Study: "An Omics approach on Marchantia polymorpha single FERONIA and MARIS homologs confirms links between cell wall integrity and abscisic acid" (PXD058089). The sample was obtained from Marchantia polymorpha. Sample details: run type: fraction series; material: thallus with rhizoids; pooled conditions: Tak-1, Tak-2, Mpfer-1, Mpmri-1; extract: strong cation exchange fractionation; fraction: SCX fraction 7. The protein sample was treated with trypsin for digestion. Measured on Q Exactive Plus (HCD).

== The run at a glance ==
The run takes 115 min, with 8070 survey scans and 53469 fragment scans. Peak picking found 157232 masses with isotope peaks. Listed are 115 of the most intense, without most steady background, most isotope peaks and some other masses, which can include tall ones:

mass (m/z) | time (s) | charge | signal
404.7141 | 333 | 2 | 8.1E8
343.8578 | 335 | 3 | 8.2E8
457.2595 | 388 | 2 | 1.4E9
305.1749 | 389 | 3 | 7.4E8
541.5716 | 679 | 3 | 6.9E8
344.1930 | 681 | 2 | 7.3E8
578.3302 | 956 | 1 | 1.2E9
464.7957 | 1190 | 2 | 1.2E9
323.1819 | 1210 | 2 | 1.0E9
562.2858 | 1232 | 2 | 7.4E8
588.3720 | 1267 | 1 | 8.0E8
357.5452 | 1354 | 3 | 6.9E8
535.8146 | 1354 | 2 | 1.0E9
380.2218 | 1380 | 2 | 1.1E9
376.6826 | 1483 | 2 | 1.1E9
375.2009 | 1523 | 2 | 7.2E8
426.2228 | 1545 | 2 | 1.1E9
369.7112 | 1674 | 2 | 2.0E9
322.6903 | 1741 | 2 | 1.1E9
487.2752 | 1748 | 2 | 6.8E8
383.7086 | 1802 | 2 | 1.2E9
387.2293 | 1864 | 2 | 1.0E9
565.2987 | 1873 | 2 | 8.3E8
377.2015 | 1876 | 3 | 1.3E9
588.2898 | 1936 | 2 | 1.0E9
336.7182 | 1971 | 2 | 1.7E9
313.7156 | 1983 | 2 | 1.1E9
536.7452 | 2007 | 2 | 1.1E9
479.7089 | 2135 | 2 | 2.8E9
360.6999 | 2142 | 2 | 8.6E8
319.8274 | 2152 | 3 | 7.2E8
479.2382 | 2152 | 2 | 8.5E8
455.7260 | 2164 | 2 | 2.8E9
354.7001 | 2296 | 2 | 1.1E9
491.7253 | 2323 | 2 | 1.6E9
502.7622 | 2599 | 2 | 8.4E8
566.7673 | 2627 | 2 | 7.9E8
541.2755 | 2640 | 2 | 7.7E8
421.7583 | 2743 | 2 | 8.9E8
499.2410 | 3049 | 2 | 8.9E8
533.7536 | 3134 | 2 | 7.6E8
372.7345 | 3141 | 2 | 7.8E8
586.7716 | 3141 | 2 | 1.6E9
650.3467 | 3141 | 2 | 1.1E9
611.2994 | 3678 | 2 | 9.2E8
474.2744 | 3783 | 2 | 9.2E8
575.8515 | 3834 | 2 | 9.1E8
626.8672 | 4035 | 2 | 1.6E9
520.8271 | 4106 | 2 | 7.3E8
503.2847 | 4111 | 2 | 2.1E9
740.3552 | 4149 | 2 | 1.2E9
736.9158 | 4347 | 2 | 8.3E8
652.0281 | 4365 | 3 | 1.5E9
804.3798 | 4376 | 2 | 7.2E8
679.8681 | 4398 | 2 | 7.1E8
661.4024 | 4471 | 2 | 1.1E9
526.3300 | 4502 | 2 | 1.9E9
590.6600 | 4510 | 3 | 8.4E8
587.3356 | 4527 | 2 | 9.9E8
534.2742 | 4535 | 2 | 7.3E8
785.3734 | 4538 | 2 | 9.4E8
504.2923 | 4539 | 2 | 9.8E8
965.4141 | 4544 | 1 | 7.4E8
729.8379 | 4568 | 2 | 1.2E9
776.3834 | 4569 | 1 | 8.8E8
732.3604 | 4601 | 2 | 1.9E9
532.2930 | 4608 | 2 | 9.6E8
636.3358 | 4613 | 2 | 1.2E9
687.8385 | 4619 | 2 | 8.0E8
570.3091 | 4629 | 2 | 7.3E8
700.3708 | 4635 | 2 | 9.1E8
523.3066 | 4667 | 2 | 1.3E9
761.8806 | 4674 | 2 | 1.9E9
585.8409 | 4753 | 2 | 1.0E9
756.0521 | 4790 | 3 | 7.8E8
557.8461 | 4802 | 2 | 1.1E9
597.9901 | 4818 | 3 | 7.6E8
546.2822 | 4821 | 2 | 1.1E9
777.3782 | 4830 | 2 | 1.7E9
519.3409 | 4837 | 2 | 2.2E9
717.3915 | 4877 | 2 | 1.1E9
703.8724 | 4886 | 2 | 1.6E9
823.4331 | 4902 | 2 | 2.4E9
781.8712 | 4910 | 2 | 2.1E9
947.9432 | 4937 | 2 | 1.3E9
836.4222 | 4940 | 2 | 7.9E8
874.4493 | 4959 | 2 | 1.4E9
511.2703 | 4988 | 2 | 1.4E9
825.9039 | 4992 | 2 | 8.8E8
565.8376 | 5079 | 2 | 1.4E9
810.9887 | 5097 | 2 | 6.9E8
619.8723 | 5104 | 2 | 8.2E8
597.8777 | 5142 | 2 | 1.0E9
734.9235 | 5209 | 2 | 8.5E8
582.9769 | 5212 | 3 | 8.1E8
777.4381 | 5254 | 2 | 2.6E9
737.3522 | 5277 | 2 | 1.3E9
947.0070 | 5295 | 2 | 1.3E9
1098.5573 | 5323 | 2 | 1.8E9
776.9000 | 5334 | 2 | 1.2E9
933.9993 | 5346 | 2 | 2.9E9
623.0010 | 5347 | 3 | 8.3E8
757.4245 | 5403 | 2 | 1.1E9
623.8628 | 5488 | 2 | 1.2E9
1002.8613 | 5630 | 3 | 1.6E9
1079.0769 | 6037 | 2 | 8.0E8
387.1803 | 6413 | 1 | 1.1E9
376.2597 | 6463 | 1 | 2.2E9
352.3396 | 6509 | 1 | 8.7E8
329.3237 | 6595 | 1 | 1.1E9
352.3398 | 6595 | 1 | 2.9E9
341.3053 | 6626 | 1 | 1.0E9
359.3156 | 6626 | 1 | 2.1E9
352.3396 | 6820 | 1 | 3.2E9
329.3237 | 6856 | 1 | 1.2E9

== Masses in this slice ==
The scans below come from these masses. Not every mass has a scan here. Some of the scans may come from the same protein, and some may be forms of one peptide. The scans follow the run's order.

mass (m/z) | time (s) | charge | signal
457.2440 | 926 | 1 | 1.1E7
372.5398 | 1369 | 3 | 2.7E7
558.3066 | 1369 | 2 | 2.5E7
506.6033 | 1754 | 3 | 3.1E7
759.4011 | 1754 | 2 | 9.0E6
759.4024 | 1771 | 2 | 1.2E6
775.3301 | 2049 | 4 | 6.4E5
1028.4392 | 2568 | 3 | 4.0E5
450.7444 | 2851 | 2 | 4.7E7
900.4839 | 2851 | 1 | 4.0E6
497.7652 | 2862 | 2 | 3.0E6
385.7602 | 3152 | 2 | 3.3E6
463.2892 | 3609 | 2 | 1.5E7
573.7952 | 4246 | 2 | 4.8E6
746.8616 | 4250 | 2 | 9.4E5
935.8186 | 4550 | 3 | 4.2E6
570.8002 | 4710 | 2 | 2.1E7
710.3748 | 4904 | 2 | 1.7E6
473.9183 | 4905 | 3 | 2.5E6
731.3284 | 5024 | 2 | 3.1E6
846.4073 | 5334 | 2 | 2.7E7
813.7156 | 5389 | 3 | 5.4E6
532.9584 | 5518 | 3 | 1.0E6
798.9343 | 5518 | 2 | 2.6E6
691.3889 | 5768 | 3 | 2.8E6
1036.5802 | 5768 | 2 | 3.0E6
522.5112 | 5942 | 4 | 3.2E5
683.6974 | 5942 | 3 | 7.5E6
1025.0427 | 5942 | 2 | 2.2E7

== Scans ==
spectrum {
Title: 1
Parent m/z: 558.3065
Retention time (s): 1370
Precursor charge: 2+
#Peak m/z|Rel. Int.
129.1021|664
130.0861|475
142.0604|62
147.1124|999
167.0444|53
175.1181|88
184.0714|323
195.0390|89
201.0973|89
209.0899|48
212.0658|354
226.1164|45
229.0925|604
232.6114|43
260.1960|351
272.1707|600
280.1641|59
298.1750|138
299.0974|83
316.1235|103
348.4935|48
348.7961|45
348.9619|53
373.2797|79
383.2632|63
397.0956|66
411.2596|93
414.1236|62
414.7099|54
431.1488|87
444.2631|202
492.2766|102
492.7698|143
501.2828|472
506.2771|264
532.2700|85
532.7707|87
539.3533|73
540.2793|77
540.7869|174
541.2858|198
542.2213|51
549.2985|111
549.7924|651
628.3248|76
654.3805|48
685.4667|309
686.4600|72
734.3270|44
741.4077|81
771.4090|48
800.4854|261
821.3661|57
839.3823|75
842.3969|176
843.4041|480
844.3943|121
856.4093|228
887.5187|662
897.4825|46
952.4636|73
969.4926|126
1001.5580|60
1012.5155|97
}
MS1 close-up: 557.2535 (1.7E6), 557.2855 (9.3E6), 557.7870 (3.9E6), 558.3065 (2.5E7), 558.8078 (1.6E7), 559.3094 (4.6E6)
Assignments: 147.1124 y1 | 260.1960 y2 | 373.2797 y3 | 800.4854 y7 | 887.5187 y8 | 444.2631 y8²⁺ | 1001.5580 y9 | 501.2828 y9²⁺ | 229.0925 b2 | 316.1235 b3 | 431.1488 b4 | 856.4093 b8 | 969.4926 b9 | 129.1021 y1-H2O | 130.0861 y1-NH3 | 539.3533 y5-H2O | 492.2766 y9-H2O²⁺ | 492.7698 y9-NH3²⁺ | 212.0658 b2-NH3 | 299.0974 b3-NH3 | 414.1236 b4-NH3 | 542.2213 b5-NH3 | 839.3823 b8-NH3 | 952.4636 b9-NH3 | 201.0973 a2 | 549.2985 precursor-H2O²⁺ | 549.7924 precursor-NH3²⁺ | 280.1641 internal-PSL-H2O | 298.1750 internal-PSL | 411.2596 internal-PSLL
Proposed peptides:
1. NNSDKPSLLK 99%
Source protein: Kinesin-like calmodulin-binding protein (AXG93_4225s1170, A0A176WSK4)

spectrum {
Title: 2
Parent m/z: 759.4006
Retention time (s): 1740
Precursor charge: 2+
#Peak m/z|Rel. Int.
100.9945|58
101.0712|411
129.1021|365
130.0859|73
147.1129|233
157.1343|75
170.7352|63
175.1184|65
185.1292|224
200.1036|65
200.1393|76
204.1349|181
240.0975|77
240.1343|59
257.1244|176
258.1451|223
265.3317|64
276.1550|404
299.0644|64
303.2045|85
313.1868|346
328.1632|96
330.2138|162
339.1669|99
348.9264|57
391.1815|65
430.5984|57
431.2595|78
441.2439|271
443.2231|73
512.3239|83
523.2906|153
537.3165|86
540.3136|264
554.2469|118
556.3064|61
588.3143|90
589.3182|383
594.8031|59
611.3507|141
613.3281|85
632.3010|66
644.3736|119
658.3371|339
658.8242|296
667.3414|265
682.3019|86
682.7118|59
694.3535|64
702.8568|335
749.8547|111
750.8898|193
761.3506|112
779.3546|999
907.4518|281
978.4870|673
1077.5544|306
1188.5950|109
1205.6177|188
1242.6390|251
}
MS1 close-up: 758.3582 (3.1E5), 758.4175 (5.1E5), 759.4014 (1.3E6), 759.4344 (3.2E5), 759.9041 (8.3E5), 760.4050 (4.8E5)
Assignments: 147.1129 y1 | 276.1550 y2 | 391.1815 y3 | 554.2469 y4 | 682.3019 y5 | 779.3546 y6 | 907.4518 y7 | 978.4870 y8 | 1077.5544 y9 | 1205.6177 y10 | 667.3414 y11²⁺ | 702.8568 y12²⁺ | 185.1292 b2 | 313.1868 b3 | 441.2439 b4 | 540.3136 b5 | 611.3507 b6 | 1242.6390 b11 | 129.1021 y1-H2O | 130.0859 y1-NH3 | 258.1451 y2-H2O | 761.3506 y6-H2O | 1188.5950 y10-NH3 | 594.8031 y10-NH3²⁺ | 658.3371 y11-H2O²⁺ | 658.8242 y11-NH3²⁺ | 694.3535 y12-NH3²⁺ | 523.2906 b5-NH3 | 157.1343 a2 | 750.8898 precursor-NH3²⁺ | 200.1036 internal-AQ | 200.1393 internal-AK | 257.1244 internal-QQ | 328.1632 internal-AQQ | 101.0712 immonium Q
Proposed peptides:
1. LAQQVAKPQYDEK 99%
Source protein: Hydroxymethylglutaryl-CoA synthase (Mp_4g22640, A0AAF6BCQ0)

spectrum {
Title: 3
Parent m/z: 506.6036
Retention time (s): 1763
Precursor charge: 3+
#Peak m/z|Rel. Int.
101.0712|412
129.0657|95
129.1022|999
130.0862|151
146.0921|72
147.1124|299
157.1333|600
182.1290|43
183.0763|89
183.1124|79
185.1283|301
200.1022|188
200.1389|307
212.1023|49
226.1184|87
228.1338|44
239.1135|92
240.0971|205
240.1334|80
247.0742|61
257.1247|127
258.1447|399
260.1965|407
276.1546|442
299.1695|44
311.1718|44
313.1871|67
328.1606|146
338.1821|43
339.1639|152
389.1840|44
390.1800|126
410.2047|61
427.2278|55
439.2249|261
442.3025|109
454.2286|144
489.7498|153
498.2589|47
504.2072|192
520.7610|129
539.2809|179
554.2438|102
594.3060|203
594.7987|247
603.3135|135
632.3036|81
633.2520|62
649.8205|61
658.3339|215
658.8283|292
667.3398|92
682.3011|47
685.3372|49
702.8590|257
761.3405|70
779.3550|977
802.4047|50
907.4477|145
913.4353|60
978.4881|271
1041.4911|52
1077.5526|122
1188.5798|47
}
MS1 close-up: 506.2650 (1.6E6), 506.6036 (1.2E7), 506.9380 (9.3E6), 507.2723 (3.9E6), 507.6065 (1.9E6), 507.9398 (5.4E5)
The same neutral mass as scan 2, at another charge and at about the same time. Shared peaks include scan 2's y4, y5, y6, y7, y8, y9, y11²⁺ and y12²⁺.
Assignments: 147.1124 y1 | 276.1546 y2 | 554.2438 y4 | 682.3011 y5 | 779.3550 y6 | 390.1800 y6²⁺ | 907.4477 y7 | 454.2286 y7²⁺ | 978.4881 y8 | 489.7498 y8²⁺ | 1077.5526 y9 | 539.2809 y9²⁺ | 603.3135 y10²⁺ | 667.3398 y11²⁺ | 702.8590 y12²⁺ | 185.1283 b2 | 313.1871 b3 | 129.1022 y1-H2O | 130.0862 y1-NH3 | 258.1447 y2-H2O | 761.3405 y6-H2O | 1188.5798 y10-NH3 | 594.3060 y10-H2O²⁺ | 594.7987 y10-NH3²⁺ | 658.3339 y11-H2O²⁺ | 658.8283 y11-NH3²⁺ | 157.1333 a2 | 200.1022 internal-AQ | 200.1389 internal-AK | 226.1184 internal-PQ | 228.1338 internal-QV | 257.1247 internal-QQ | 299.1695 internal-QVA | 328.1606 internal-AQQ | 389.1840 internal-PQY | 427.2278 internal-AQQV | 504.2072 internal-PQYD | 633.2520 internal-PQYDE | 101.0712 immonium Q
Proposed peptides:
1. LAQQVAKPQYDEK 99%
Source protein: Hydroxymethylglutaryl-CoA synthase (Mp_4g22640, A0AAF6BCQ0)

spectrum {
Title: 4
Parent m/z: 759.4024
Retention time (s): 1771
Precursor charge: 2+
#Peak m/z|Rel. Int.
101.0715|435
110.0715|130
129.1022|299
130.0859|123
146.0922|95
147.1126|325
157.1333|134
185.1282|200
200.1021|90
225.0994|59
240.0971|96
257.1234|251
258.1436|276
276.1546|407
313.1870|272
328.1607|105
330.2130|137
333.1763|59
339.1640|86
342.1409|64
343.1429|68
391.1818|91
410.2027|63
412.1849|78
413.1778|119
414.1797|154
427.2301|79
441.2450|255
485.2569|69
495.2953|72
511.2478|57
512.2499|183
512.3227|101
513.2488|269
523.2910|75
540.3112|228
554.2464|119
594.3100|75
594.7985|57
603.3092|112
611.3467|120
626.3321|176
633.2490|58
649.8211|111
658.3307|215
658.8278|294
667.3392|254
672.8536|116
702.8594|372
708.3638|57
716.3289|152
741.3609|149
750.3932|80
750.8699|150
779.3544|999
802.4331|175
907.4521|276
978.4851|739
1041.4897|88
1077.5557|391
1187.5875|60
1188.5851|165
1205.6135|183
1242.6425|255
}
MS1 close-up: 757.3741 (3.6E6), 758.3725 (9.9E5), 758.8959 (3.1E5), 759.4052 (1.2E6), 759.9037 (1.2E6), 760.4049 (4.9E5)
Same neutral mass as scan 3, at another charge and at about the same time. Recurring here: that scan's y4, y6, y7, y8, y9, y10²⁺, y11²⁺ and y12²⁺.
Assignments: 147.1126 y1 | 276.1546 y2 | 391.1818 y3 | 554.2464 y4 | 779.3544 y6 | 907.4521 y7 | 978.4851 y8 | 1077.5557 y9 | 1205.6135 y10 | 603.3092 y10²⁺ | 667.3392 y11²⁺ | 702.8594 y12²⁺ | 185.1282 b2 | 313.1870 b3 | 441.2450 b4 | 540.3112 b5 | 611.3467 b6 | 1242.6425 b11 | 129.1022 y1-H2O | 130.0859 y1-NH3 | 258.1436 y2-H2O | 1188.5851 y10-NH3 | 594.3100 y10-H2O²⁺ | 594.7985 y10-NH3²⁺ | 658.3307 y11-H2O²⁺ | 658.8278 y11-NH3²⁺ | 523.2910 b5-NH3 | 157.1333 a2 | 750.3932 precursor-H2O²⁺ | 200.1021 internal-AQ | 257.1234 internal-QQ | 328.1607 internal-AQQ | 427.2301 internal-AQQV | 633.2490 internal-PQYDE | 101.0715 immonium Q
Proposed peptides:
1. LAQQVAKPQYDEK 99%
Source protein: Hydroxymethylglutaryl-CoA synthase (Mp_4g22640, A0AAF6BCQ0)

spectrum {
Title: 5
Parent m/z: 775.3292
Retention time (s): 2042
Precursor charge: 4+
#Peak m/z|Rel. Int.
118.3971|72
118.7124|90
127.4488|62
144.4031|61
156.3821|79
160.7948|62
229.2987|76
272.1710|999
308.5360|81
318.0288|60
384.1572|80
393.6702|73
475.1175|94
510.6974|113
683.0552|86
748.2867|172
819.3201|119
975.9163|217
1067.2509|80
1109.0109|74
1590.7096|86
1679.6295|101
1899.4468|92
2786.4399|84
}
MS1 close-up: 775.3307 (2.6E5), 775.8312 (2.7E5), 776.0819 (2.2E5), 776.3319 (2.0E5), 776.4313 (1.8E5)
Assignments: 272.1710 y2 | 975.9163 y19²⁺ | 748.2867 b7 | 819.3201 b8 | 510.6974 b10²⁺
Proposed peptides:
1. HSSYSGEANSQGSNGVETDGM(+15.99)KDVSNGDPR 60%
2. something unlisted 40%
Source protein: Kinesin-like calmodulin-binding protein (AXG93_4225s1170, A0A176WSK4), if the peptide is right

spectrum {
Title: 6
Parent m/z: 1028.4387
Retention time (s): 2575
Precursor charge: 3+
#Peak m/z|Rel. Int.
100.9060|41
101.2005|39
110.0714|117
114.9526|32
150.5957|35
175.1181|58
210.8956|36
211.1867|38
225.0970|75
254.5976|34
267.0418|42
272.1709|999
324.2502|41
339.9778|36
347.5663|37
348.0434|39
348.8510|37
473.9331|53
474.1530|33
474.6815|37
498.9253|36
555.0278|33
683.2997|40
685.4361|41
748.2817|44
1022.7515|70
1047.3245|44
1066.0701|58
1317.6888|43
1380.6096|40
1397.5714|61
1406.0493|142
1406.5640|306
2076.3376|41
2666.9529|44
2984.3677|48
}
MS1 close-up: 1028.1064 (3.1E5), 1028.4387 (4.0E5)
Assignments: 175.1181 y1 | 272.1709 y2 | 225.0970 b2 | 748.2817 b7 | 1406.5640 b14 | 1406.0493 b28²⁺ | 1397.5714 b28-NH3²⁺ | 110.0714 immonium H
Proposed peptides:
1. HSSYSGEANSQGSNGVETDGMKDVSNGDPR at M+1 40%
2. HSSYSGEANSQGSN(+0.98)GVETDGMKDVSNGDPR 15%
3. something unlisted 45%
The 1 Da shift has two readings: isotope or deamidation.
Source protein: Kinesin-like calmodulin-binding protein (AXG93_4225s1170, A0A176WSK4), if the peptide is right

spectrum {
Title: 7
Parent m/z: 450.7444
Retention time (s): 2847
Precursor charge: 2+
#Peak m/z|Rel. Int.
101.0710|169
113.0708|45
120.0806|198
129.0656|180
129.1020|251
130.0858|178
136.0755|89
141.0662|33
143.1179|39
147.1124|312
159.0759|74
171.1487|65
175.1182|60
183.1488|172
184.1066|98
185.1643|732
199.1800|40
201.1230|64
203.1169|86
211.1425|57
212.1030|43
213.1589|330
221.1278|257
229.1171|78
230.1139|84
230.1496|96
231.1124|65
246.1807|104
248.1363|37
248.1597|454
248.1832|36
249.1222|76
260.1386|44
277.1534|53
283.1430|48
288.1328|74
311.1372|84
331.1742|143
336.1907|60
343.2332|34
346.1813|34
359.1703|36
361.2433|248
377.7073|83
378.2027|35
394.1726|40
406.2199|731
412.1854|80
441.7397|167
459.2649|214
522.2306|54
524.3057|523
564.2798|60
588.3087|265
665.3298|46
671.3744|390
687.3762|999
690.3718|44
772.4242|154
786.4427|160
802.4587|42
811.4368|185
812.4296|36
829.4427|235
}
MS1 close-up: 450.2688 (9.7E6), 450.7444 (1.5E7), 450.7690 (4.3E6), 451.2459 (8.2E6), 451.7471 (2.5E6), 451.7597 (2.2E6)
Assignments: 147.1124 y1 | 248.1597 y2 | 361.2433 y3 | 524.3057 y4 | 671.3744 y5 | 336.1907 y5²⁺ | 772.4242 y6 | 829.4427 y7 | 129.0656 b2 | 230.1139 b3 | 129.1020 y1-H2O | 130.0858 y1-NH3 | 230.1496 y2-H2O | 343.2332 y3-H2O | 377.7073 y6-H2O²⁺ | 378.2027 y6-NH3²⁺ | 811.4368 y7-H2O | 406.2199 y7-H2O²⁺ | 212.1030 b3-H2O | 359.1703 b4-H2O | 522.2306 b5-H2O | 101.0710 a2 | 441.7397 precursor-H2O²⁺ | 141.0662 internal-GT-H2O | 159.0759 internal-GT | 221.1278 internal-TF-CO | 231.1124 internal-TF-H2O | 249.1222 internal-TF | 277.1534 internal-YL | 283.1430 internal-FY-CO | 311.1372 internal-FY | 394.1726 internal-TFY-H2O | 412.1854 internal-TFY | 120.0806 immonium F | 136.0755 immonium Y
Proposed peptides:
1. AGTFYLTK 99%
Source protein: Hydroxymethylglutaryl-CoA synthase (Mp_4g22640, A0AAF6BCQ0)

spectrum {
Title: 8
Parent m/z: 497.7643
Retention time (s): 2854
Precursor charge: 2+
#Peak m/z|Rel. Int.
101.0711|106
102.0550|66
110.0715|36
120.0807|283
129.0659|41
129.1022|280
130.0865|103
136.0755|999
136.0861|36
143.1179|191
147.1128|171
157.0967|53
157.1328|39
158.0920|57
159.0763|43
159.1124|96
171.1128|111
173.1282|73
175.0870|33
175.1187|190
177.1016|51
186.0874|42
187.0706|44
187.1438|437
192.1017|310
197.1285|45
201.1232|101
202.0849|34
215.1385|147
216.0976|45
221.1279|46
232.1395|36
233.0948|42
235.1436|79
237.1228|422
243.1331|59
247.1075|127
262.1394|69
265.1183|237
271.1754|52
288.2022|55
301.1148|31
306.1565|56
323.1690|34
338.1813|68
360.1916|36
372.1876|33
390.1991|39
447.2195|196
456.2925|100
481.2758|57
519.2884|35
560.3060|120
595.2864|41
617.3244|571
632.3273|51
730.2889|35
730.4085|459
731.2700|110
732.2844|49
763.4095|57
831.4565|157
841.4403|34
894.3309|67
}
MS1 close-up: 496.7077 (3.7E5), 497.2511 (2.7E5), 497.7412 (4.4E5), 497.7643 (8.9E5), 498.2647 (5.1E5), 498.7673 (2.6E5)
Assignments: 147.1128 y1 | 262.1394 y2 | 390.1991 y3 | 447.2195 y4 | 560.3060 y5 | 617.3244 y6 | 730.4085 y7 | 831.4565 y8 | 265.1183 b2 | 129.1022 y1-H2O | 130.0865 y1-NH3 | 372.1876 y3-H2O | 247.1075 b2-H2O | 360.1916 b3-H2O | 237.1228 a2 | 143.1179 internal-IG-CO | 158.0920 internal-GQ-CO | 171.1128 internal-IG | 186.0874 internal-GQ | 187.1438 internal-TI-CO | 197.1285 internal-TI-H2O | 215.1385 internal-TI | 301.1148 internal-GQD | 101.0711 immonium Q | 136.0755 immonium Y
Proposed peptides:
1. YTIGLGQDK 99%
Source protein: Hydroxymethylglutaryl-CoA synthase (Mp_4g22640, A0AAF6BCQ0)

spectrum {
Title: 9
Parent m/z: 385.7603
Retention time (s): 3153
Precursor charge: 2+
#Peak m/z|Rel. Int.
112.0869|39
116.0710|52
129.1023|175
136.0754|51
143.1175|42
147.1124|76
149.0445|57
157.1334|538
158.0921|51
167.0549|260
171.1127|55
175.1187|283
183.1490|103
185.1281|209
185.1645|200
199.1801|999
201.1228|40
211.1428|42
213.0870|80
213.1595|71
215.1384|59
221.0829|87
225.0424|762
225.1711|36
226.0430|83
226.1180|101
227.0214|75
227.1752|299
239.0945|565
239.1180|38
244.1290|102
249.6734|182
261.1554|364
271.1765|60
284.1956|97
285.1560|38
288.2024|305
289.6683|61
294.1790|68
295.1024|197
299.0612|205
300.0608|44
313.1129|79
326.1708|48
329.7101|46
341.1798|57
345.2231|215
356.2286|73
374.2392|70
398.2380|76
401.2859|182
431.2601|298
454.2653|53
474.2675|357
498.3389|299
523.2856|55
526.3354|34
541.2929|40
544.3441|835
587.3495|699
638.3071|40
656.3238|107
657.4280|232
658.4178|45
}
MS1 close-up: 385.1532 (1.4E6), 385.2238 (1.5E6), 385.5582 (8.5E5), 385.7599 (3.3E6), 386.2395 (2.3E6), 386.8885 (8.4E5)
Assignments: 147.1124 y1 | 261.1554 y2 | 374.2392 y3 | 431.2601 y4 | 544.3441 y5 | 657.4280 y6 | 227.1752 b2 | 129.1023 y1-H2O | 244.1290 y2-NH3 | 356.2286 y3-H2O | 199.1801 a2 | 284.1956 internal-ILG | 285.1560 internal-GIN | 398.2380 internal-LGIN
Proposed peptides:
1. IILGINK 99%
Source protein: Kinesin-like calmodulin-binding protein (AXG93_4225s1170, A0A176WSK4)
Likely also present: KPDLSDPILR/3 at m/z 385.22, with 175.1187 y1 | 288.2024 y2 | 341.1798 b3 | 401.2859 y3 | 454.2653 b4 | 498.3389 y4 | 541.2929 b5 | 656.3238 b6

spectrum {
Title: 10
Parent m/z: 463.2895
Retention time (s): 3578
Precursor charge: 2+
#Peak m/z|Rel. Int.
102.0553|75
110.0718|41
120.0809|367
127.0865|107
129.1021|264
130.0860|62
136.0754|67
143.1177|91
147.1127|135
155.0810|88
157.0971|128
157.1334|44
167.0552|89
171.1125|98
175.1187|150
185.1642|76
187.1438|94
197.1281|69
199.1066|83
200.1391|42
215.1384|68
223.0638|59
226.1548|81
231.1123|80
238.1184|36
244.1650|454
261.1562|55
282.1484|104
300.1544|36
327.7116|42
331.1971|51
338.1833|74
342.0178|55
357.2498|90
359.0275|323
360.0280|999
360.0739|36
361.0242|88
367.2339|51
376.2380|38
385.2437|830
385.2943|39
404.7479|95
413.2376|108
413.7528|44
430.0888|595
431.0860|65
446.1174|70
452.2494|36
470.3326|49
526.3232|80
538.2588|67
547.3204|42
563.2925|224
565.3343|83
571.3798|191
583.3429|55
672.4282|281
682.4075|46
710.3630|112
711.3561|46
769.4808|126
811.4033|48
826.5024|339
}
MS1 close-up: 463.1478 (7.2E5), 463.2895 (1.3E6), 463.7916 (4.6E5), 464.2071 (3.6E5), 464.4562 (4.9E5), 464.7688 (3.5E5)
Assignments: 147.1127 y1 | 244.1650 y2 | 357.2498 y3 | 470.3326 y4 | 571.3798 y5 | 672.4282 y6 | 769.4808 y7 | 385.2437 y7²⁺ | 826.5024 y8 | 413.7528 y8²⁺ | 157.0971 b2 | 682.4075 b7 | 130.0860 y1-NH3 | 327.7116 y6-H2O²⁺ | 376.2380 y7-H2O²⁺ | 404.7479 y8-H2O²⁺ | 129.1021 a2 | 226.1548 a3 | 300.1544 internal-PTT | 413.2376 internal-PTTL | 526.3232 internal-PTTLL
Proposed peptides:
1. VGPTTLLPK 99%
Source protein: Hydroxymethylglutaryl-CoA synthase (Mp_4g22640, A0AAF6BCQ0)

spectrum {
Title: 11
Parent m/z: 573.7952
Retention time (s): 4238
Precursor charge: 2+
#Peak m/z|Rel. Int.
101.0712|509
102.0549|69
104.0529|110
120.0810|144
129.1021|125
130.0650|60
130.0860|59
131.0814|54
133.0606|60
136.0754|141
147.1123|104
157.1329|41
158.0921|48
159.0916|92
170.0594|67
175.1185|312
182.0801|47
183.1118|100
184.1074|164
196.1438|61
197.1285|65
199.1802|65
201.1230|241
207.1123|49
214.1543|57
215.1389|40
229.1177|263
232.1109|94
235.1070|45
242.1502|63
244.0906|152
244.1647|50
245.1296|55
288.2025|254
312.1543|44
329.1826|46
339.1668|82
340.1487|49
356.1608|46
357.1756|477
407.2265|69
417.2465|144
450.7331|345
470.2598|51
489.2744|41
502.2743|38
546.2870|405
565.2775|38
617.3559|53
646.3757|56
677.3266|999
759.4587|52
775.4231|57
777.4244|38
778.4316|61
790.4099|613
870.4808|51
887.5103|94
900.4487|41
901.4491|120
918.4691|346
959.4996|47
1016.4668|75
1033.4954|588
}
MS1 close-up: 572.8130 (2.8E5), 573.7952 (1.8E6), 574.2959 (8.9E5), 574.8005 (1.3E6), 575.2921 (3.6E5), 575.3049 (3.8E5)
Assignments: 175.1185 y1 | 288.2025 y2 | 417.2465 y3 | 546.2870 y4 | 677.3266 y5 | 339.1668 y5²⁺ | 790.4099 y6 | 918.4691 y7 | 1033.4954 y8 | 229.1177 b2 | 357.1756 b3 | 470.2598 b4 | 158.0921 y1-NH3 | 901.4491 y7-NH3 | 450.7331 y7-H2O²⁺ | 1016.4668 y8-NH3 | 340.1487 b3-NH3 | 201.1230 a2 | 329.1826 a3 | 565.2775 precursor-NH3²⁺ | 214.1543 internal-QL-CO | 242.1502 internal-QL | 244.0906 internal-DQ | 245.1296 internal-LM | 101.0712 immonium Q | 102.0549 immonium E | 104.0529 immonium M
Proposed peptides:
1. IDQLMEELR 99%
Source protein: Kinesin-like calmodulin-binding protein (AXG93_4225s1170, A0A176WSK4)

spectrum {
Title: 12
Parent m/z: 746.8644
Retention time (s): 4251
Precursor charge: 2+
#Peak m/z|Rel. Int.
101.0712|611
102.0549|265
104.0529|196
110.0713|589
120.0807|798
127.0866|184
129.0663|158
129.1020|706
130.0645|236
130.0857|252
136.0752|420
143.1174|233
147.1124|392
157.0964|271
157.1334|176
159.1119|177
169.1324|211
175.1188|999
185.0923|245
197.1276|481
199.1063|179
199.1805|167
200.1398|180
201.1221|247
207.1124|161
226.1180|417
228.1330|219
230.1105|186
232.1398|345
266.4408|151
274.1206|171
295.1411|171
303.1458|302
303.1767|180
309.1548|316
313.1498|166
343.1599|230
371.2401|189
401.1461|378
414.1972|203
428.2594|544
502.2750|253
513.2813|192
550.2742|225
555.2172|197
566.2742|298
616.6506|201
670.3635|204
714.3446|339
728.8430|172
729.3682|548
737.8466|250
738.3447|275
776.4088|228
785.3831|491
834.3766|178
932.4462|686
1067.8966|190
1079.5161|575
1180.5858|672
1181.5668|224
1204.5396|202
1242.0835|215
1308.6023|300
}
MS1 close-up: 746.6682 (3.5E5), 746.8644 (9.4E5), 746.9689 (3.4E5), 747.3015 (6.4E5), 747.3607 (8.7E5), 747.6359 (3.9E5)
Assignments: 175.1188 y1 | 232.1398 y2 | 428.2594 y4 | 670.3635 y6 | 785.3831 y7 | 932.4462 y8 | 1079.5161 y9 | 1180.5858 y10 | 185.0923 b2 | 313.1498 b3 | 414.1972 b4 | 295.1411 b3-H2O | 157.0964 a2 | 737.8466 precursor-H2O²⁺ | 738.3447 precursor-NH3²⁺ | 101.0712 immonium Q | 120.0807 immonium F
Proposed peptides:
1. SPQTFFDQNPVGR 99%
Source protein: Uncharacterized protein (AXG93_2841s1040, A0A176WSI4)

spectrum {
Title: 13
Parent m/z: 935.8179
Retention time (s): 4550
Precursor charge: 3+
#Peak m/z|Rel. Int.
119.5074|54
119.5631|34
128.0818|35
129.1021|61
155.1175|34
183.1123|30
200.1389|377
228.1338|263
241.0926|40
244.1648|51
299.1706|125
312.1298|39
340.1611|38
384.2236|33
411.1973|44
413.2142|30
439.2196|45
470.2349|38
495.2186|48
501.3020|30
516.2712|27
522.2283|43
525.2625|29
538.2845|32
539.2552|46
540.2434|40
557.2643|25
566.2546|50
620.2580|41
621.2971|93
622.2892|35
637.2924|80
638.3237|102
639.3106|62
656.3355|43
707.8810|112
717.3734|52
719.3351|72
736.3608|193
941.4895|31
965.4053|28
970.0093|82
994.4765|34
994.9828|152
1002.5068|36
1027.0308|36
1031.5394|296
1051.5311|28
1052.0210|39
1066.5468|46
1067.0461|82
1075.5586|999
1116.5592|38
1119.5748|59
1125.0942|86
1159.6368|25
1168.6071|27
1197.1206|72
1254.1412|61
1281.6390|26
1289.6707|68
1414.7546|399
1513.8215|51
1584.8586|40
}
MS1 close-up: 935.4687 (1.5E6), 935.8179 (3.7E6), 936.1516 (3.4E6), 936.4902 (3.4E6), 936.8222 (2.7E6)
Assignments: 439.2196 y3 | 538.2845 y4 | 1031.5394 y9 | 516.2712 y9²⁺ | 1159.6368 y10 | 1414.7546 y13 | 707.8810 y13²⁺ | 1513.8215 y14 | 1584.8586 y15 | 970.0093 y19²⁺ | 1027.0308 y20²⁺ | 1075.5586 y21²⁺ | 1125.0942 y22²⁺ | 1168.6071 y23²⁺ | 1197.1206 y24²⁺ | 1254.1412 y25²⁺ | 228.1338 b2 | 299.1706 b3 | 413.2142 b4 | 470.2349 b5 | 557.2643 b6 | 656.3355 b7 | 129.1021 y1-H2O | 1066.5468 y21-H2O²⁺ | 1067.0461 y21-NH3²⁺ | 539.2552 b6-H2O | 540.2434 b6-NH3 | 638.3237 b7-H2O | 639.3106 b7-NH3 | 736.3608 b8-NH3 | 200.1389 a2 | 384.2236 internal-PSAK | 495.2186 internal-PNGPE | 566.2546 internal-PNGPEA
Proposed peptides:
1. NIANGSVPNGPEAAVPSAKPPGIEVYEK 99%
Source protein: Kinesin-like calmodulin-binding protein (AXG93_4225s1170, A0A176WSK4)

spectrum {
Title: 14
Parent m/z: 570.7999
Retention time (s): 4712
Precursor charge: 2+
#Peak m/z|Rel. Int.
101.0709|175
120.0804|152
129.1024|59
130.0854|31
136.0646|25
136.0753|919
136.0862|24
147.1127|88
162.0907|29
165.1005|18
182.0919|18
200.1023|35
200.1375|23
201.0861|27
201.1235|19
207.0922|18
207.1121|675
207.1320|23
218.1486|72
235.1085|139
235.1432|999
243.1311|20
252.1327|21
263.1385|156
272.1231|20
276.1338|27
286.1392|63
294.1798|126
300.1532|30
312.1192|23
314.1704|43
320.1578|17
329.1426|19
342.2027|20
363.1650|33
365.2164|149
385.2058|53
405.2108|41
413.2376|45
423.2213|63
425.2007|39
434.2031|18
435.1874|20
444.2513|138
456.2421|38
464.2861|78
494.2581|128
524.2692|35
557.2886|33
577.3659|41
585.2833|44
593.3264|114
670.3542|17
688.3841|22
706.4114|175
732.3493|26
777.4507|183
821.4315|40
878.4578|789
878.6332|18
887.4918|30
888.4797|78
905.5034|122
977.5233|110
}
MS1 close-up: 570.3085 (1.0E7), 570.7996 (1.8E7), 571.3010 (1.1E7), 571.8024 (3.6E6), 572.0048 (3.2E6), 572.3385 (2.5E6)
Assignments: 147.1127 y1 | 294.1798 y2 | 423.2213 y3 | 494.2581 y4 | 593.3264 y5 | 706.4114 y6 | 821.4315 y7 | 878.4578 y8 | 977.5233 y9 | 263.1385 b2 | 320.1578 b3 | 435.1874 b4 | 129.1024 y1-H2O | 130.0854 y1-NH3 | 405.2108 y3-H2O | 235.1432 a2 | 201.0861 internal-AE | 272.1231 internal-VGD | 286.1392 internal-GDI | 300.1532 internal-VAE | 385.2058 internal-VGDI | 413.2376 internal-IVAE | 120.0804 immonium F | 136.0753 immonium Y
Proposed peptides:
1. YVGDIVAEFK 99%
Source protein: Kinesin-like calmodulin-binding protein (AXG93_4225s1170, A0A176WSK4)
Likely also present: SFQAELVFAK/2 at m/z 570.31, with 218.1486 y2 | 235.1085 b2 | 363.1650 b3 | 365.2164 y3 | 434.2031 b4 | 464.2861 y4 | 577.3659 y5 | 777.4507 y7 | 905.5034 y8

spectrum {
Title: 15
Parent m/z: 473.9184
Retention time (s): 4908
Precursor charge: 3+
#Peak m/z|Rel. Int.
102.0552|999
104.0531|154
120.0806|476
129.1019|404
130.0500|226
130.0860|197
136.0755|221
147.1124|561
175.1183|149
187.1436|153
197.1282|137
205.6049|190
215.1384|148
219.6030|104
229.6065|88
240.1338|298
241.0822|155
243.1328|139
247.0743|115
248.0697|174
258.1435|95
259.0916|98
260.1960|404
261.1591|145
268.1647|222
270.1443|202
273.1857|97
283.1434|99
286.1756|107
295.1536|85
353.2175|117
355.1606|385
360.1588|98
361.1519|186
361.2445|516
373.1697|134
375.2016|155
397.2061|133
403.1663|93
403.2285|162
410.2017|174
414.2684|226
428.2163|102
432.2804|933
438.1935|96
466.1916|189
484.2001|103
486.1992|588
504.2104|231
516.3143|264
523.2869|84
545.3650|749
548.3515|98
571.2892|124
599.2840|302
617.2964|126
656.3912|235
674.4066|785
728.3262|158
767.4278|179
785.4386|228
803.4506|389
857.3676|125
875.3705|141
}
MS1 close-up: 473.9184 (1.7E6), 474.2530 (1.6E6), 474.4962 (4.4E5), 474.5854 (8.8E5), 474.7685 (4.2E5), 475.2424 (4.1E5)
Assignments: 147.1124 y1 | 260.1960 y2 | 361.2445 y3 | 432.2804 y4 | 545.3650 y5 | 273.1857 y5²⁺ | 674.4066 y6 | 803.4506 y7 | 258.1435 b2 | 373.1697 b3 | 504.2104 b4 | 617.2964 b5 | 438.1935 b7²⁺ | 129.1019 y1-H2O | 130.0860 y1-NH3 | 414.2684 y4-H2O | 656.3912 y6-H2O | 785.4386 y7-H2O | 240.1338 b2-H2O | 355.1606 b3-H2O | 486.1992 b4-H2O | 599.2840 b5-H2O | 728.3262 b6-H2O | 857.3676 b7-H2O | 102.0552 a1 | 187.1436 internal-TL-CO | 197.1282 internal-TL-H2O | 215.1384 internal-TL | 241.0822 internal-EE-H2O | 243.1328 internal-LE | 247.0743 internal-DM | 259.0916 internal-EE | 268.1647 internal-LAT-H2O | 286.1756 internal-LAT | 360.1588 internal-DML | 104.0531 immonium M
Proposed peptides:
1. EKDMLEELATLK 99%
Source protein: Kinesin-like calmodulin-binding protein (AXG93_4225s1170, A0A176WSK4)

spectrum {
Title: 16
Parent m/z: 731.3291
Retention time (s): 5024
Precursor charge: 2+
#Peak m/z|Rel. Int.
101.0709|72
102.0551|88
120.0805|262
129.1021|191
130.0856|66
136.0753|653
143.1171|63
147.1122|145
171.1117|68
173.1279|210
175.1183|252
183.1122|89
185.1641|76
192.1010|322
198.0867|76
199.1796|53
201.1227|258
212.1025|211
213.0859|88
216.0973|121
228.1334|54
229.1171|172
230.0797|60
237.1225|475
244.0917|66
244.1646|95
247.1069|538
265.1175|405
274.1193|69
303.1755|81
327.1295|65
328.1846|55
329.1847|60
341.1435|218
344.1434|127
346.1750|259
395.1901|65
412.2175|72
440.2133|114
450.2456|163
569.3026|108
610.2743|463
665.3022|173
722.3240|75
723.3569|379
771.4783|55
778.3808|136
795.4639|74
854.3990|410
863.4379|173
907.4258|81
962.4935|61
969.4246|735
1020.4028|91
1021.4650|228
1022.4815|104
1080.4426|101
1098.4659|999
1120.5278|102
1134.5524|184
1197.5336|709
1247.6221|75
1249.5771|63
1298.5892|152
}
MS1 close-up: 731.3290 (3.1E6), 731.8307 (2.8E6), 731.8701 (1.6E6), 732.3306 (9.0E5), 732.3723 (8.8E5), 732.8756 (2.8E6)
Assignments: 175.1183 y1 | 303.1755 y2 | 450.2456 y3 | 610.2743 y4 | 723.3569 y5 | 854.3990 y6 | 969.4246 y7 | 1098.4659 y8 | 1197.5336 y9 | 1298.5892 y10 | 265.1175 b2 | 247.1069 b2-H2O | 346.1750 b3-H2O | 237.1225 a2 | 722.3240 precursor-H2O²⁺ | 173.1279 internal-TV-CO | 183.1122 internal-TV-H2O | 201.1227 internal-TV | 229.1171 internal-VE | 274.1193 internal-LC(+57.02) | 344.1434 internal-VED | 101.0709 immonium Q | 102.0551 immonium E | 120.0805 immonium F | 136.0753 immonium Y
Proposed peptides:
1. YTVEDMLC(+57.02)FQR 99%
Source protein: Kinesin-like calmodulin-binding protein (AXG93_4225s1170, A0A176WSK4)

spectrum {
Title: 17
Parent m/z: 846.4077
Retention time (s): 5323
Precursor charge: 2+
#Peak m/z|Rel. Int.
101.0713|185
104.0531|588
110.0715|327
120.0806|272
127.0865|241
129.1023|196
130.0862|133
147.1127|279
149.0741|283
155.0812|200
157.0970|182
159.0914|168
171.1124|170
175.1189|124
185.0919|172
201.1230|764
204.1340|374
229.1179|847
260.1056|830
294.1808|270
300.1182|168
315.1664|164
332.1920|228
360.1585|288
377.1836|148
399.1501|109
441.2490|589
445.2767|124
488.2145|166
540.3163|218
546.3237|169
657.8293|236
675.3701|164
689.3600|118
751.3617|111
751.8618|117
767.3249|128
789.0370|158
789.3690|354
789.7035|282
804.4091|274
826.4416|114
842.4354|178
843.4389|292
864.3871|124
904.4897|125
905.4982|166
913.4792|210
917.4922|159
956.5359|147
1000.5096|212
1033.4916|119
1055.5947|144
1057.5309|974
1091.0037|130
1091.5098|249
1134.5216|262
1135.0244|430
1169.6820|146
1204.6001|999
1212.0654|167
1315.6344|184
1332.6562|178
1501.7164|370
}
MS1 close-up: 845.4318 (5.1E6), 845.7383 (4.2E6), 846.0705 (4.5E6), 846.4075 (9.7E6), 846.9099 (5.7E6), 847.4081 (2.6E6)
Assignments: 147.1127 y1 | 294.1808 y2 | 441.2490 y3 | 540.3163 y4 | 826.4416 y7 | 913.4792 y8 | 1000.5096 y9 | 1057.5309 y10 | 1204.6001 y11 | 1332.6562 y12 | 229.1179 b2 | 360.1585 b3 | 488.2145 b4 | 129.1023 y1-H2O | 130.0862 y1-NH3 | 1315.6344 y12-NH3 | 657.8293 y12-H2O²⁺ | 201.1230 a2 | 171.1124 internal-AV | 260.1056 internal-MQ | 101.0713 immonium Q | 104.0531 immonium M | 120.0806 immonium F
Proposed peptides:
1. DIMQFGSSNTAVFFK 99%
Source protein: Kinesin-like calmodulin-binding protein (AXG93_4225s1170, A0A176WSK4)

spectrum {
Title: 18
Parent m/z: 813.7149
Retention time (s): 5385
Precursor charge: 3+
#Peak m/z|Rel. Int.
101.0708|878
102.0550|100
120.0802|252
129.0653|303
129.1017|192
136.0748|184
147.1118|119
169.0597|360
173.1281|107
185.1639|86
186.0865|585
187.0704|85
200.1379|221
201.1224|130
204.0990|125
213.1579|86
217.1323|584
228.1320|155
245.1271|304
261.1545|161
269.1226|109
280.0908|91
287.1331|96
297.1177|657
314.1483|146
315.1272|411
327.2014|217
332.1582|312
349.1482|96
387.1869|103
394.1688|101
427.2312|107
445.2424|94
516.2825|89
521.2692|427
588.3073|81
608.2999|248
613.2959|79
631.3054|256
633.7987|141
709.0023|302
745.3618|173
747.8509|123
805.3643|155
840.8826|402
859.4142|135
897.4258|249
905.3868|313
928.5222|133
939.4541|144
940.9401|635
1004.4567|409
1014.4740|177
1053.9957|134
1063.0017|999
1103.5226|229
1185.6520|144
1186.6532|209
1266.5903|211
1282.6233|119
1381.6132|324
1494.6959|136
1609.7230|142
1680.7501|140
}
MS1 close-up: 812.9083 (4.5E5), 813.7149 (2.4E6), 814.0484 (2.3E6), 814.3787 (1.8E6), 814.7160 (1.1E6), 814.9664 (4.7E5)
Assignments: 147.1118 y1 | 261.1545 y2 | 521.2692 y4 | 608.2999 y5 | 745.3618 y6 | 905.3868 y7 | 1004.4567 y8 | 1103.5226 y9 | 1266.5903 y10 | 633.7987 y10²⁺ | 1381.6132 y11 | 1494.6959 y12 | 747.8509 y12²⁺ | 1609.7230 y13 | 805.3643 y13²⁺ | 1680.7501 y14 | 840.8826 y14²⁺ | 897.4258 y15²⁺ | 940.9401 y16²⁺ | 1014.4740 y17²⁺ | 1063.0017 y18²⁺ | 709.0023 y18³⁺ | 187.0704 b2 | 315.1272 b3 | 129.1017 y1-H2O | 204.0990 y3-NH3²⁺ | 1053.9957 y18-H2O²⁺ | 169.0597 b2-H2O | 297.1177 b3-H2O | 394.1688 b4-H2O | 102.0550 a1 | 287.1331 a3 | 173.1281 internal-SL-CO | 186.0865 internal-GQ | 201.1224 internal-SL | 217.1323 internal-PF-CO | 245.1271 internal-PF | 314.1483 internal-PFS-H2O | 332.1582 internal-PFS | 387.1869 internal-SLAD | 445.2424 internal-PFSL | 516.2825 internal-PFSLA | 631.3054 internal-PFSLAD | 101.0708 immonium Q | 120.0802 immonium F | 136.0748 immonium Y
Proposed peptides:
1. EGQPFSLADIDYVVC(+57.02)HSPYNK 99%
Source protein: Hydroxymethylglutaryl-CoA synthase (Mp_4g22640, A0AAF6BCQ0)

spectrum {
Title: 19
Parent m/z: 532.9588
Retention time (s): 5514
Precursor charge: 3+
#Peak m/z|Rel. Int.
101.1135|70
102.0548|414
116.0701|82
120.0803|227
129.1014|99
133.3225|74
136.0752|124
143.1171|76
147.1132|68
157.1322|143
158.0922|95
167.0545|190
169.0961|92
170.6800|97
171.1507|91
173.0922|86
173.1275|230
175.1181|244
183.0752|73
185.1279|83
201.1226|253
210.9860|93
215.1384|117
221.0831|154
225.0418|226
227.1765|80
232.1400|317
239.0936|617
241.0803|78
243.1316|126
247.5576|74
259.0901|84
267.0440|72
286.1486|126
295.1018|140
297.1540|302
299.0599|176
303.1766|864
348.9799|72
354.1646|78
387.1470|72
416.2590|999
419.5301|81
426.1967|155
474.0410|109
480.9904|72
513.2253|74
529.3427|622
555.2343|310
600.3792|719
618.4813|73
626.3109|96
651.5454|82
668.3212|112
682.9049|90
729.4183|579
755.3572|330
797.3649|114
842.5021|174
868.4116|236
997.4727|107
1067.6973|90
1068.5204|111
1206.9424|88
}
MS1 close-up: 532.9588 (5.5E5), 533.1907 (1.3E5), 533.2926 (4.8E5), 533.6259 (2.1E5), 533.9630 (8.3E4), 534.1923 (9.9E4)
Assignments: 175.1181 y1 | 232.1400 y2 | 303.1766 y3 | 416.2590 y4 | 529.3427 y5 | 600.3792 y6 | 729.4183 y7 | 842.5021 y8 | 201.1226 b2 | 626.3109 b6 | 755.3572 b7 | 997.4727 b9 | 1068.5204 b10 | 158.0922 y1-NH3 | 286.1486 y3-NH3 | 173.1275 a2 | 157.1322 internal-AL-CO | 169.0961 internal-PA | 185.1279 internal-AL | 215.1384 internal-EI-CO | 241.0803 internal-EE-H2O | 243.1316 internal-EI | 259.0901 internal-EE | 297.1540 internal-PAQ | 387.1470 internal-QEE | 426.1967 internal-PAQE | 555.2343 internal-PAQEE | 668.3212 internal-PAQEEI | 102.0548 immonium E
Proposed peptides:
1. ISPAQEEIEALLAGR 99%
Source protein: Kinesin-like calmodulin-binding protein (AXG93_4225s1170, A0A176WSK4)

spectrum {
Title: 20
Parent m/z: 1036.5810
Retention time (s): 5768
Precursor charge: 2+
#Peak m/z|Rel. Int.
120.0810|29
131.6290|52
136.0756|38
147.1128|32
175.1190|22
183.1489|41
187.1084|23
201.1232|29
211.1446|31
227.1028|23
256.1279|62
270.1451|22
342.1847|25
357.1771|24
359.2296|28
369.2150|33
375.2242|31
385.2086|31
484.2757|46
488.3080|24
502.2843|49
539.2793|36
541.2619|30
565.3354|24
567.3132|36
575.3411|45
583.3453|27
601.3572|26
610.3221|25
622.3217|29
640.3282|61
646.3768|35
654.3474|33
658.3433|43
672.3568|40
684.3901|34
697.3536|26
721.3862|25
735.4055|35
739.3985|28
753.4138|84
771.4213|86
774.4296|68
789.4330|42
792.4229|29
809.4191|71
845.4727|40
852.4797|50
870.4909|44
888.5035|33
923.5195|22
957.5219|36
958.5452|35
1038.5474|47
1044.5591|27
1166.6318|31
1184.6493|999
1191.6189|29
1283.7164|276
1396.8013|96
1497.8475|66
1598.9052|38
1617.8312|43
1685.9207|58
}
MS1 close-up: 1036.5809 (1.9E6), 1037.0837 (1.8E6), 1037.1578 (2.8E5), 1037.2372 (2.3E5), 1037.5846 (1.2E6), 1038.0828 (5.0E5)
Assignments: 147.1128 y1 | 375.2242 y3 | 488.3080 y4 | 575.3411 y5 | 646.3768 y6 | 774.4296 y8 | 845.4727 y9 | 958.5452 y10 | 1184.6493 y12 | 1283.7164 y13 | 1396.8013 y14 | 1497.8475 y15 | 1598.9052 y16 | 1685.9207 y17 | 187.1084 b2 | 789.4330 b8 | 888.5035 b9 | 1166.6318 y12-H2O | 256.1279 b3-H2O | 369.2150 b4-H2O | 658.3433 b7-H2O | 771.4213 b8-H2O | 870.4909 b9-H2O | 201.1232 internal-SI | 227.1028 internal-PE | 539.2793 internal-PELAGA
Proposed peptides:
1. VSSISTTLVPELAGAASILDK 99%
Source protein: Kinesin-like calmodulin-binding protein (AXG93_4225s1170, A0A176WSK4)
Likely also present: LMPLPESLFSPSGDLIVEK/2 at m/z 1036.55, with 342.1847 b3 | 957.5219 y9 | 1044.5591 y10 | 1191.6189 y11 | 1617.8312 y15

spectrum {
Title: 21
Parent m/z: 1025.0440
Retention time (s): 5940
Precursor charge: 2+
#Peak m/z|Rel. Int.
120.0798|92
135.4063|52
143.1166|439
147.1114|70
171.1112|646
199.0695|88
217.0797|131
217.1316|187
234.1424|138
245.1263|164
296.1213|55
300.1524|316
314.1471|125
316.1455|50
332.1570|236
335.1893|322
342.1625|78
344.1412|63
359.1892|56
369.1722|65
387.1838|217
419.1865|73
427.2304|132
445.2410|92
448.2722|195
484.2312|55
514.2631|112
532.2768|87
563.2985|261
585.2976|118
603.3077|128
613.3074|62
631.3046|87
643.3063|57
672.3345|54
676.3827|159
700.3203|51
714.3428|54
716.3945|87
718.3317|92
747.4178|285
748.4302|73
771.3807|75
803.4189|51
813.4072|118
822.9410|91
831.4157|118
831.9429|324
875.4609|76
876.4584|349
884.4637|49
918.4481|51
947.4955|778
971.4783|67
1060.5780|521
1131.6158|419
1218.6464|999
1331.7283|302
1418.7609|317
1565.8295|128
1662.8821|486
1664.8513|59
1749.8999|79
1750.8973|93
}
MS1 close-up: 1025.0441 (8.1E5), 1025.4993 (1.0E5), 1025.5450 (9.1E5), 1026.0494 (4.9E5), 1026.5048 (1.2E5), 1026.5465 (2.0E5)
Assignments: 147.1114 y1 | 234.1424 y2 | 335.1893 y3 | 448.2722 y4 | 563.2985 y5 | 676.3827 y6 | 747.4178 y7 | 876.4584 y8 | 947.4955 y9 | 1060.5780 y10 | 1131.6158 y11 | 1218.6464 y12 | 1331.7283 y13 | 1418.7609 y14 | 1565.8295 y15 | 1662.8821 y16 | 831.9429 y16²⁺ | 1749.8999 y17 | 875.4609 y17²⁺ | 171.1112 b2 | 300.1524 b3 | 387.1838 b4 | 484.2312 b5 | 631.3046 b6 | 718.3317 b7 | 831.4157 b8 | 918.4481 b9 | 822.9410 y16-H2O²⁺ | 369.1722 b4-H2O | 700.3203 b7-H2O | 813.4072 b8-H2O | 971.4783 b10-H2O | 143.1166 a2 | 359.1892 a4 | 603.3077 a6 | 803.4189 a8 | 199.0695 internal-ES-H2O | 217.0797 internal-ES | 217.1316 internal-PF-CO | 245.1263 internal-PF | 314.1471 internal-SPF-H2O | 316.1455 internal-VES | 332.1570 internal-SPF | 419.1865 internal-SPFS | 445.2410 internal-PFSL | 120.0798 immonium F | 1750.8973 y17+i
Proposed peptides:
1. AVESPFSLSAIAEALDITSK 99%
Source protein: Hydroxymethylglutaryl-CoA synthase (Mp_4g22640, A0AAF6BCQ0)

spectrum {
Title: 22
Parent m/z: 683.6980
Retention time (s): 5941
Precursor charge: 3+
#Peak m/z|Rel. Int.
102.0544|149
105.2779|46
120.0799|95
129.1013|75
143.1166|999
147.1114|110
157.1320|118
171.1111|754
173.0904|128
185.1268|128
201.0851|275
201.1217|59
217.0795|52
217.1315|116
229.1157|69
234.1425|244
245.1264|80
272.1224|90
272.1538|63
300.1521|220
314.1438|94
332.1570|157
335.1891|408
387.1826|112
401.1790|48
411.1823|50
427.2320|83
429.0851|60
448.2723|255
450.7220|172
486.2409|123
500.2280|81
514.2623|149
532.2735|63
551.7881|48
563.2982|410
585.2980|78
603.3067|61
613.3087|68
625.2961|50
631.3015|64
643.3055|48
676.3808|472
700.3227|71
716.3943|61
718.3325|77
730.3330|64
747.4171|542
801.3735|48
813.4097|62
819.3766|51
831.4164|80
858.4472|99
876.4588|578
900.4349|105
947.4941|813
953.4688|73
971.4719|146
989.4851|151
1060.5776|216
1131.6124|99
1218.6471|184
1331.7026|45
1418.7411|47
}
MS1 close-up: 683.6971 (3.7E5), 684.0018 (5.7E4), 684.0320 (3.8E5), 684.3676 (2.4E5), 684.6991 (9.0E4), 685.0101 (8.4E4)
Same neutral mass as scan 21, in a different charge state and at about the same time. The peaks in common include scan 21's y5, y6, y7, y8, y9, y10, y11 and y12.
Assignments: 147.1114 y1 | 234.1425 y2 | 335.1891 y3 | 448.2723 y4 | 563.2982 y5 | 676.3808 y6 | 747.4171 y7 | 876.4588 y8 | 947.4941 y9 | 1060.5776 y10 | 1131.6124 y11 | 1218.6471 y12 | 171.1111 b2 | 300.1521 b3 | 387.1826 b4 | 631.3015 b6 | 718.3325 b7 | 831.4164 b8 | 989.4851 b10 | 129.1013 y1-H2O | 858.4472 y8-H2O | 700.3227 b7-H2O | 813.4097 b8-H2O | 900.4349 b9-H2O | 971.4719 b10-H2O | 143.1166 a2 | 603.3067 a6 | 157.1320 internal-AI-CO | 173.0904 internal-AE-CO | 185.1268 internal-AI | 201.0851 internal-AE | 201.1217 internal-SL | 217.0795 internal-ES | 217.1315 internal-PF-CO | 229.1157 internal-VE | 245.1264 internal-PF | 272.1224 internal-AEA | 332.1570 internal-SPF | 532.2735 internal-PFSLS | 102.0544 immonium E | 120.0799 immonium F
Proposed peptides:
1. AVESPFSLSAIAEALDITSK 99%
Source protein: Hydroxymethylglutaryl-CoA synthase (Mp_4g22640, A0AAF6BCQ0)

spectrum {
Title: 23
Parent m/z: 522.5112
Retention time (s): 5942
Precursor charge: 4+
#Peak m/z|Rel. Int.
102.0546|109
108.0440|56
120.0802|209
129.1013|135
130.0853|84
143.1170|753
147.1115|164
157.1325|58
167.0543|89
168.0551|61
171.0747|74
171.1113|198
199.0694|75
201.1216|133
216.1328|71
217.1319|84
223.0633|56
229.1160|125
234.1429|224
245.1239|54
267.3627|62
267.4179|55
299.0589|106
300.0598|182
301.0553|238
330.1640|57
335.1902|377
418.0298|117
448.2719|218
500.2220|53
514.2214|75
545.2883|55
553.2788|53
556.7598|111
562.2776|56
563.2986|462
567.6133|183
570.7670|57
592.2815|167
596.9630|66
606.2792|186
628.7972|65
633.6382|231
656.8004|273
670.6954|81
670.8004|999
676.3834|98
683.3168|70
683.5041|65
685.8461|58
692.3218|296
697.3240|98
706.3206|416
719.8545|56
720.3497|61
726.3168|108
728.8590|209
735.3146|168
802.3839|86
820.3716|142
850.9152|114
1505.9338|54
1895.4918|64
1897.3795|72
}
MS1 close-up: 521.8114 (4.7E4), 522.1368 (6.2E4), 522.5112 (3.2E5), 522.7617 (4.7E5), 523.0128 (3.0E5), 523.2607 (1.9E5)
Against scan 21, this peptide measures about 37.94 Da heavier. The peaks in common include scan 21's b2, y1, y2, y3, y4, y5 and y6. Moved by the same mass, divided by the ion's charge: scan 21's y16²⁺ to 850.9152.
Assignments: 147.1115 y1 | 234.1429 y2 | 335.1902 y3 | 448.2719 y4 | 563.2986 y5 | 676.3834 y6 | 628.7972 y12²⁺ | 728.8590 y14²⁺ | 802.3839 y15²⁺ | 850.9152 y16²⁺ | 171.1113 b2 | 129.1013 y1-H2O | 130.0853 y1-NH3 | 216.1328 y2-H2O | 545.2883 y5-H2O | 719.8545 y14-H2O²⁺ | 720.3497 y14-NH3²⁺ | 143.1170 a2 | 330.1640 internal-DIT | 102.0546 immonium E | 120.0802 immonium F
Proposed peptides:
1. AVESPFSLSAIAEALDITSK + a calcium ion in place of two protons (+37.947 Da) (site open) 90%
Source protein: Hydroxymethylglutaryl-CoA synthase (Mp_4g22640, A0AAF6BCQ0)

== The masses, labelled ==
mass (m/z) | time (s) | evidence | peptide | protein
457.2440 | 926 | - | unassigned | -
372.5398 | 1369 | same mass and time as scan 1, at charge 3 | NNSDKPSLLK | Kinesin-like calmodulin-binding protein (A0A176WSK4)
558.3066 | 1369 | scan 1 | NNSDKPSLLK | Kinesin-like calmodulin-binding protein (A0A176WSK4)
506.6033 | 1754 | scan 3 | LAQQVAKPQYDEK | Hydroxymethylglutaryl-CoA synthase (A0AAF6BCQ0)
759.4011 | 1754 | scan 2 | LAQQVAKPQYDEK | Hydroxymethylglutaryl-CoA synthase (A0AAF6BCQ0)
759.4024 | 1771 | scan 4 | LAQQVAKPQYDEK | Hydroxymethylglutaryl-CoA synthase (A0AAF6BCQ0)
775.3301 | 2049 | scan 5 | HSSYSGEANSQGSNGVETDGM(+15.99)KDVSNGDPR (uncertain) | Kinesin-like calmodulin-binding protein (A0A176WSK4), if the peptide is right
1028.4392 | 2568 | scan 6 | HSSYSGEANSQGSNGVETDGMKDVSNGDPR at M+1 (only a guess) | Kinesin-like calmodulin-binding protein (A0A176WSK4), if the peptide is right
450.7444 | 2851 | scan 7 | AGTFYLTK | Hydroxymethylglutaryl-CoA synthase (A0AAF6BCQ0)
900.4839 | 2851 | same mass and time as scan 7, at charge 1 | AGTFYLTK | Hydroxymethylglutaryl-CoA synthase (A0AAF6BCQ0)
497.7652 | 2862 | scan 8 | YTIGLGQDK | Hydroxymethylglutaryl-CoA synthase (A0AAF6BCQ0)
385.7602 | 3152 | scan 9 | IILGINK | Kinesin-like calmodulin-binding protein (A0A176WSK4)
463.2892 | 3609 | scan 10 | VGPTTLLPK | Hydroxymethylglutaryl-CoA synthase (A0AAF6BCQ0)
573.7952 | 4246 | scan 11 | IDQLMEELR | Kinesin-like calmodulin-binding protein (A0A176WSK4)
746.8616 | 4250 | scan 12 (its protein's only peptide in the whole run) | SPQTFFDQNPVGR | Uncharacterized protein (A0A176WSI4) (rests on one peptide)
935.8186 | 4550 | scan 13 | NIANGSVPNGPEAAVPSAKPPGIEVYEK | Kinesin-like calmodulin-binding protein (A0A176WSK4)
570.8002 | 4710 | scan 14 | YVGDIVAEFK | Kinesin-like calmodulin-binding protein (A0A176WSK4)
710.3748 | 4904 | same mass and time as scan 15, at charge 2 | EKDMLEELATLK | Kinesin-like calmodulin-binding protein (A0A176WSK4)
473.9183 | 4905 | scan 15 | EKDMLEELATLK | Kinesin-like calmodulin-binding protein (A0A176WSK4)
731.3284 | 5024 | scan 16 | YTVEDMLC(+57.02)FQR | Kinesin-like calmodulin-binding protein (A0A176WSK4)
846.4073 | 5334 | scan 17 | DIMQFGSSNTAVFFK | Kinesin-like calmodulin-binding protein (A0A176WSK4)
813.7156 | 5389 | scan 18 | EGQPFSLADIDYVVC(+57.02)HSPYNK | Hydroxymethylglutaryl-CoA synthase (A0AAF6BCQ0)
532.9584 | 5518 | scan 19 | ISPAQEEIEALLAGR | Kinesin-like calmodulin-binding protein (A0A176WSK4)
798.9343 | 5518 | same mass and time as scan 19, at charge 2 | ISPAQEEIEALLAGR | Kinesin-like calmodulin-binding protein (A0A176WSK4)
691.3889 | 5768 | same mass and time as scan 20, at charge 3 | VSSISTTLVPELAGAASILDK | Kinesin-like calmodulin-binding protein (A0A176WSK4)
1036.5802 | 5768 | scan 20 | VSSISTTLVPELAGAASILDK | Kinesin-like calmodulin-binding protein (A0A176WSK4)
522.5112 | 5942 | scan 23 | AVESPFSLSAIAEALDITSK + a calcium ion in place of two protons (+37.947 Da) (site open) | Hydroxymethylglutaryl-CoA synthase (A0AAF6BCQ0)
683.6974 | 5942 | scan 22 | AVESPFSLSAIAEALDITSK | Hydroxymethylglutaryl-CoA synthase (A0AAF6BCQ0)
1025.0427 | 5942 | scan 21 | AVESPFSLSAIAEALDITSK | Hydroxymethylglutaryl-CoA synthase (A0AAF6BCQ0)

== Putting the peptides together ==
- Scans 1, 9, 11, 13, 14, 15, 16, 17, 19 and 20: 10 peptides of Kinesin-like calmodulin-binding protein (AXG93_4225s1170, A0A176WSK4). These scans cover residues 212-232, 268-278, 354-363, 424-438, 511-520, 677-683, 704-718, 759-786, 802-810 and 816-827 of its 1457 residues. Scans 5 and 6 may belong here too.
- Scans 2, 3, 4, 7, 8, 10, 18, 21, 22 and 23: 6 peptides of Hydroxymethylglutaryl-CoA synthase (Mp_4g22640, A0AAF6BCQ0). These scans cover residues 39-47, 236-256, 305-326, 376-395 and 434-441 of its 468 residues.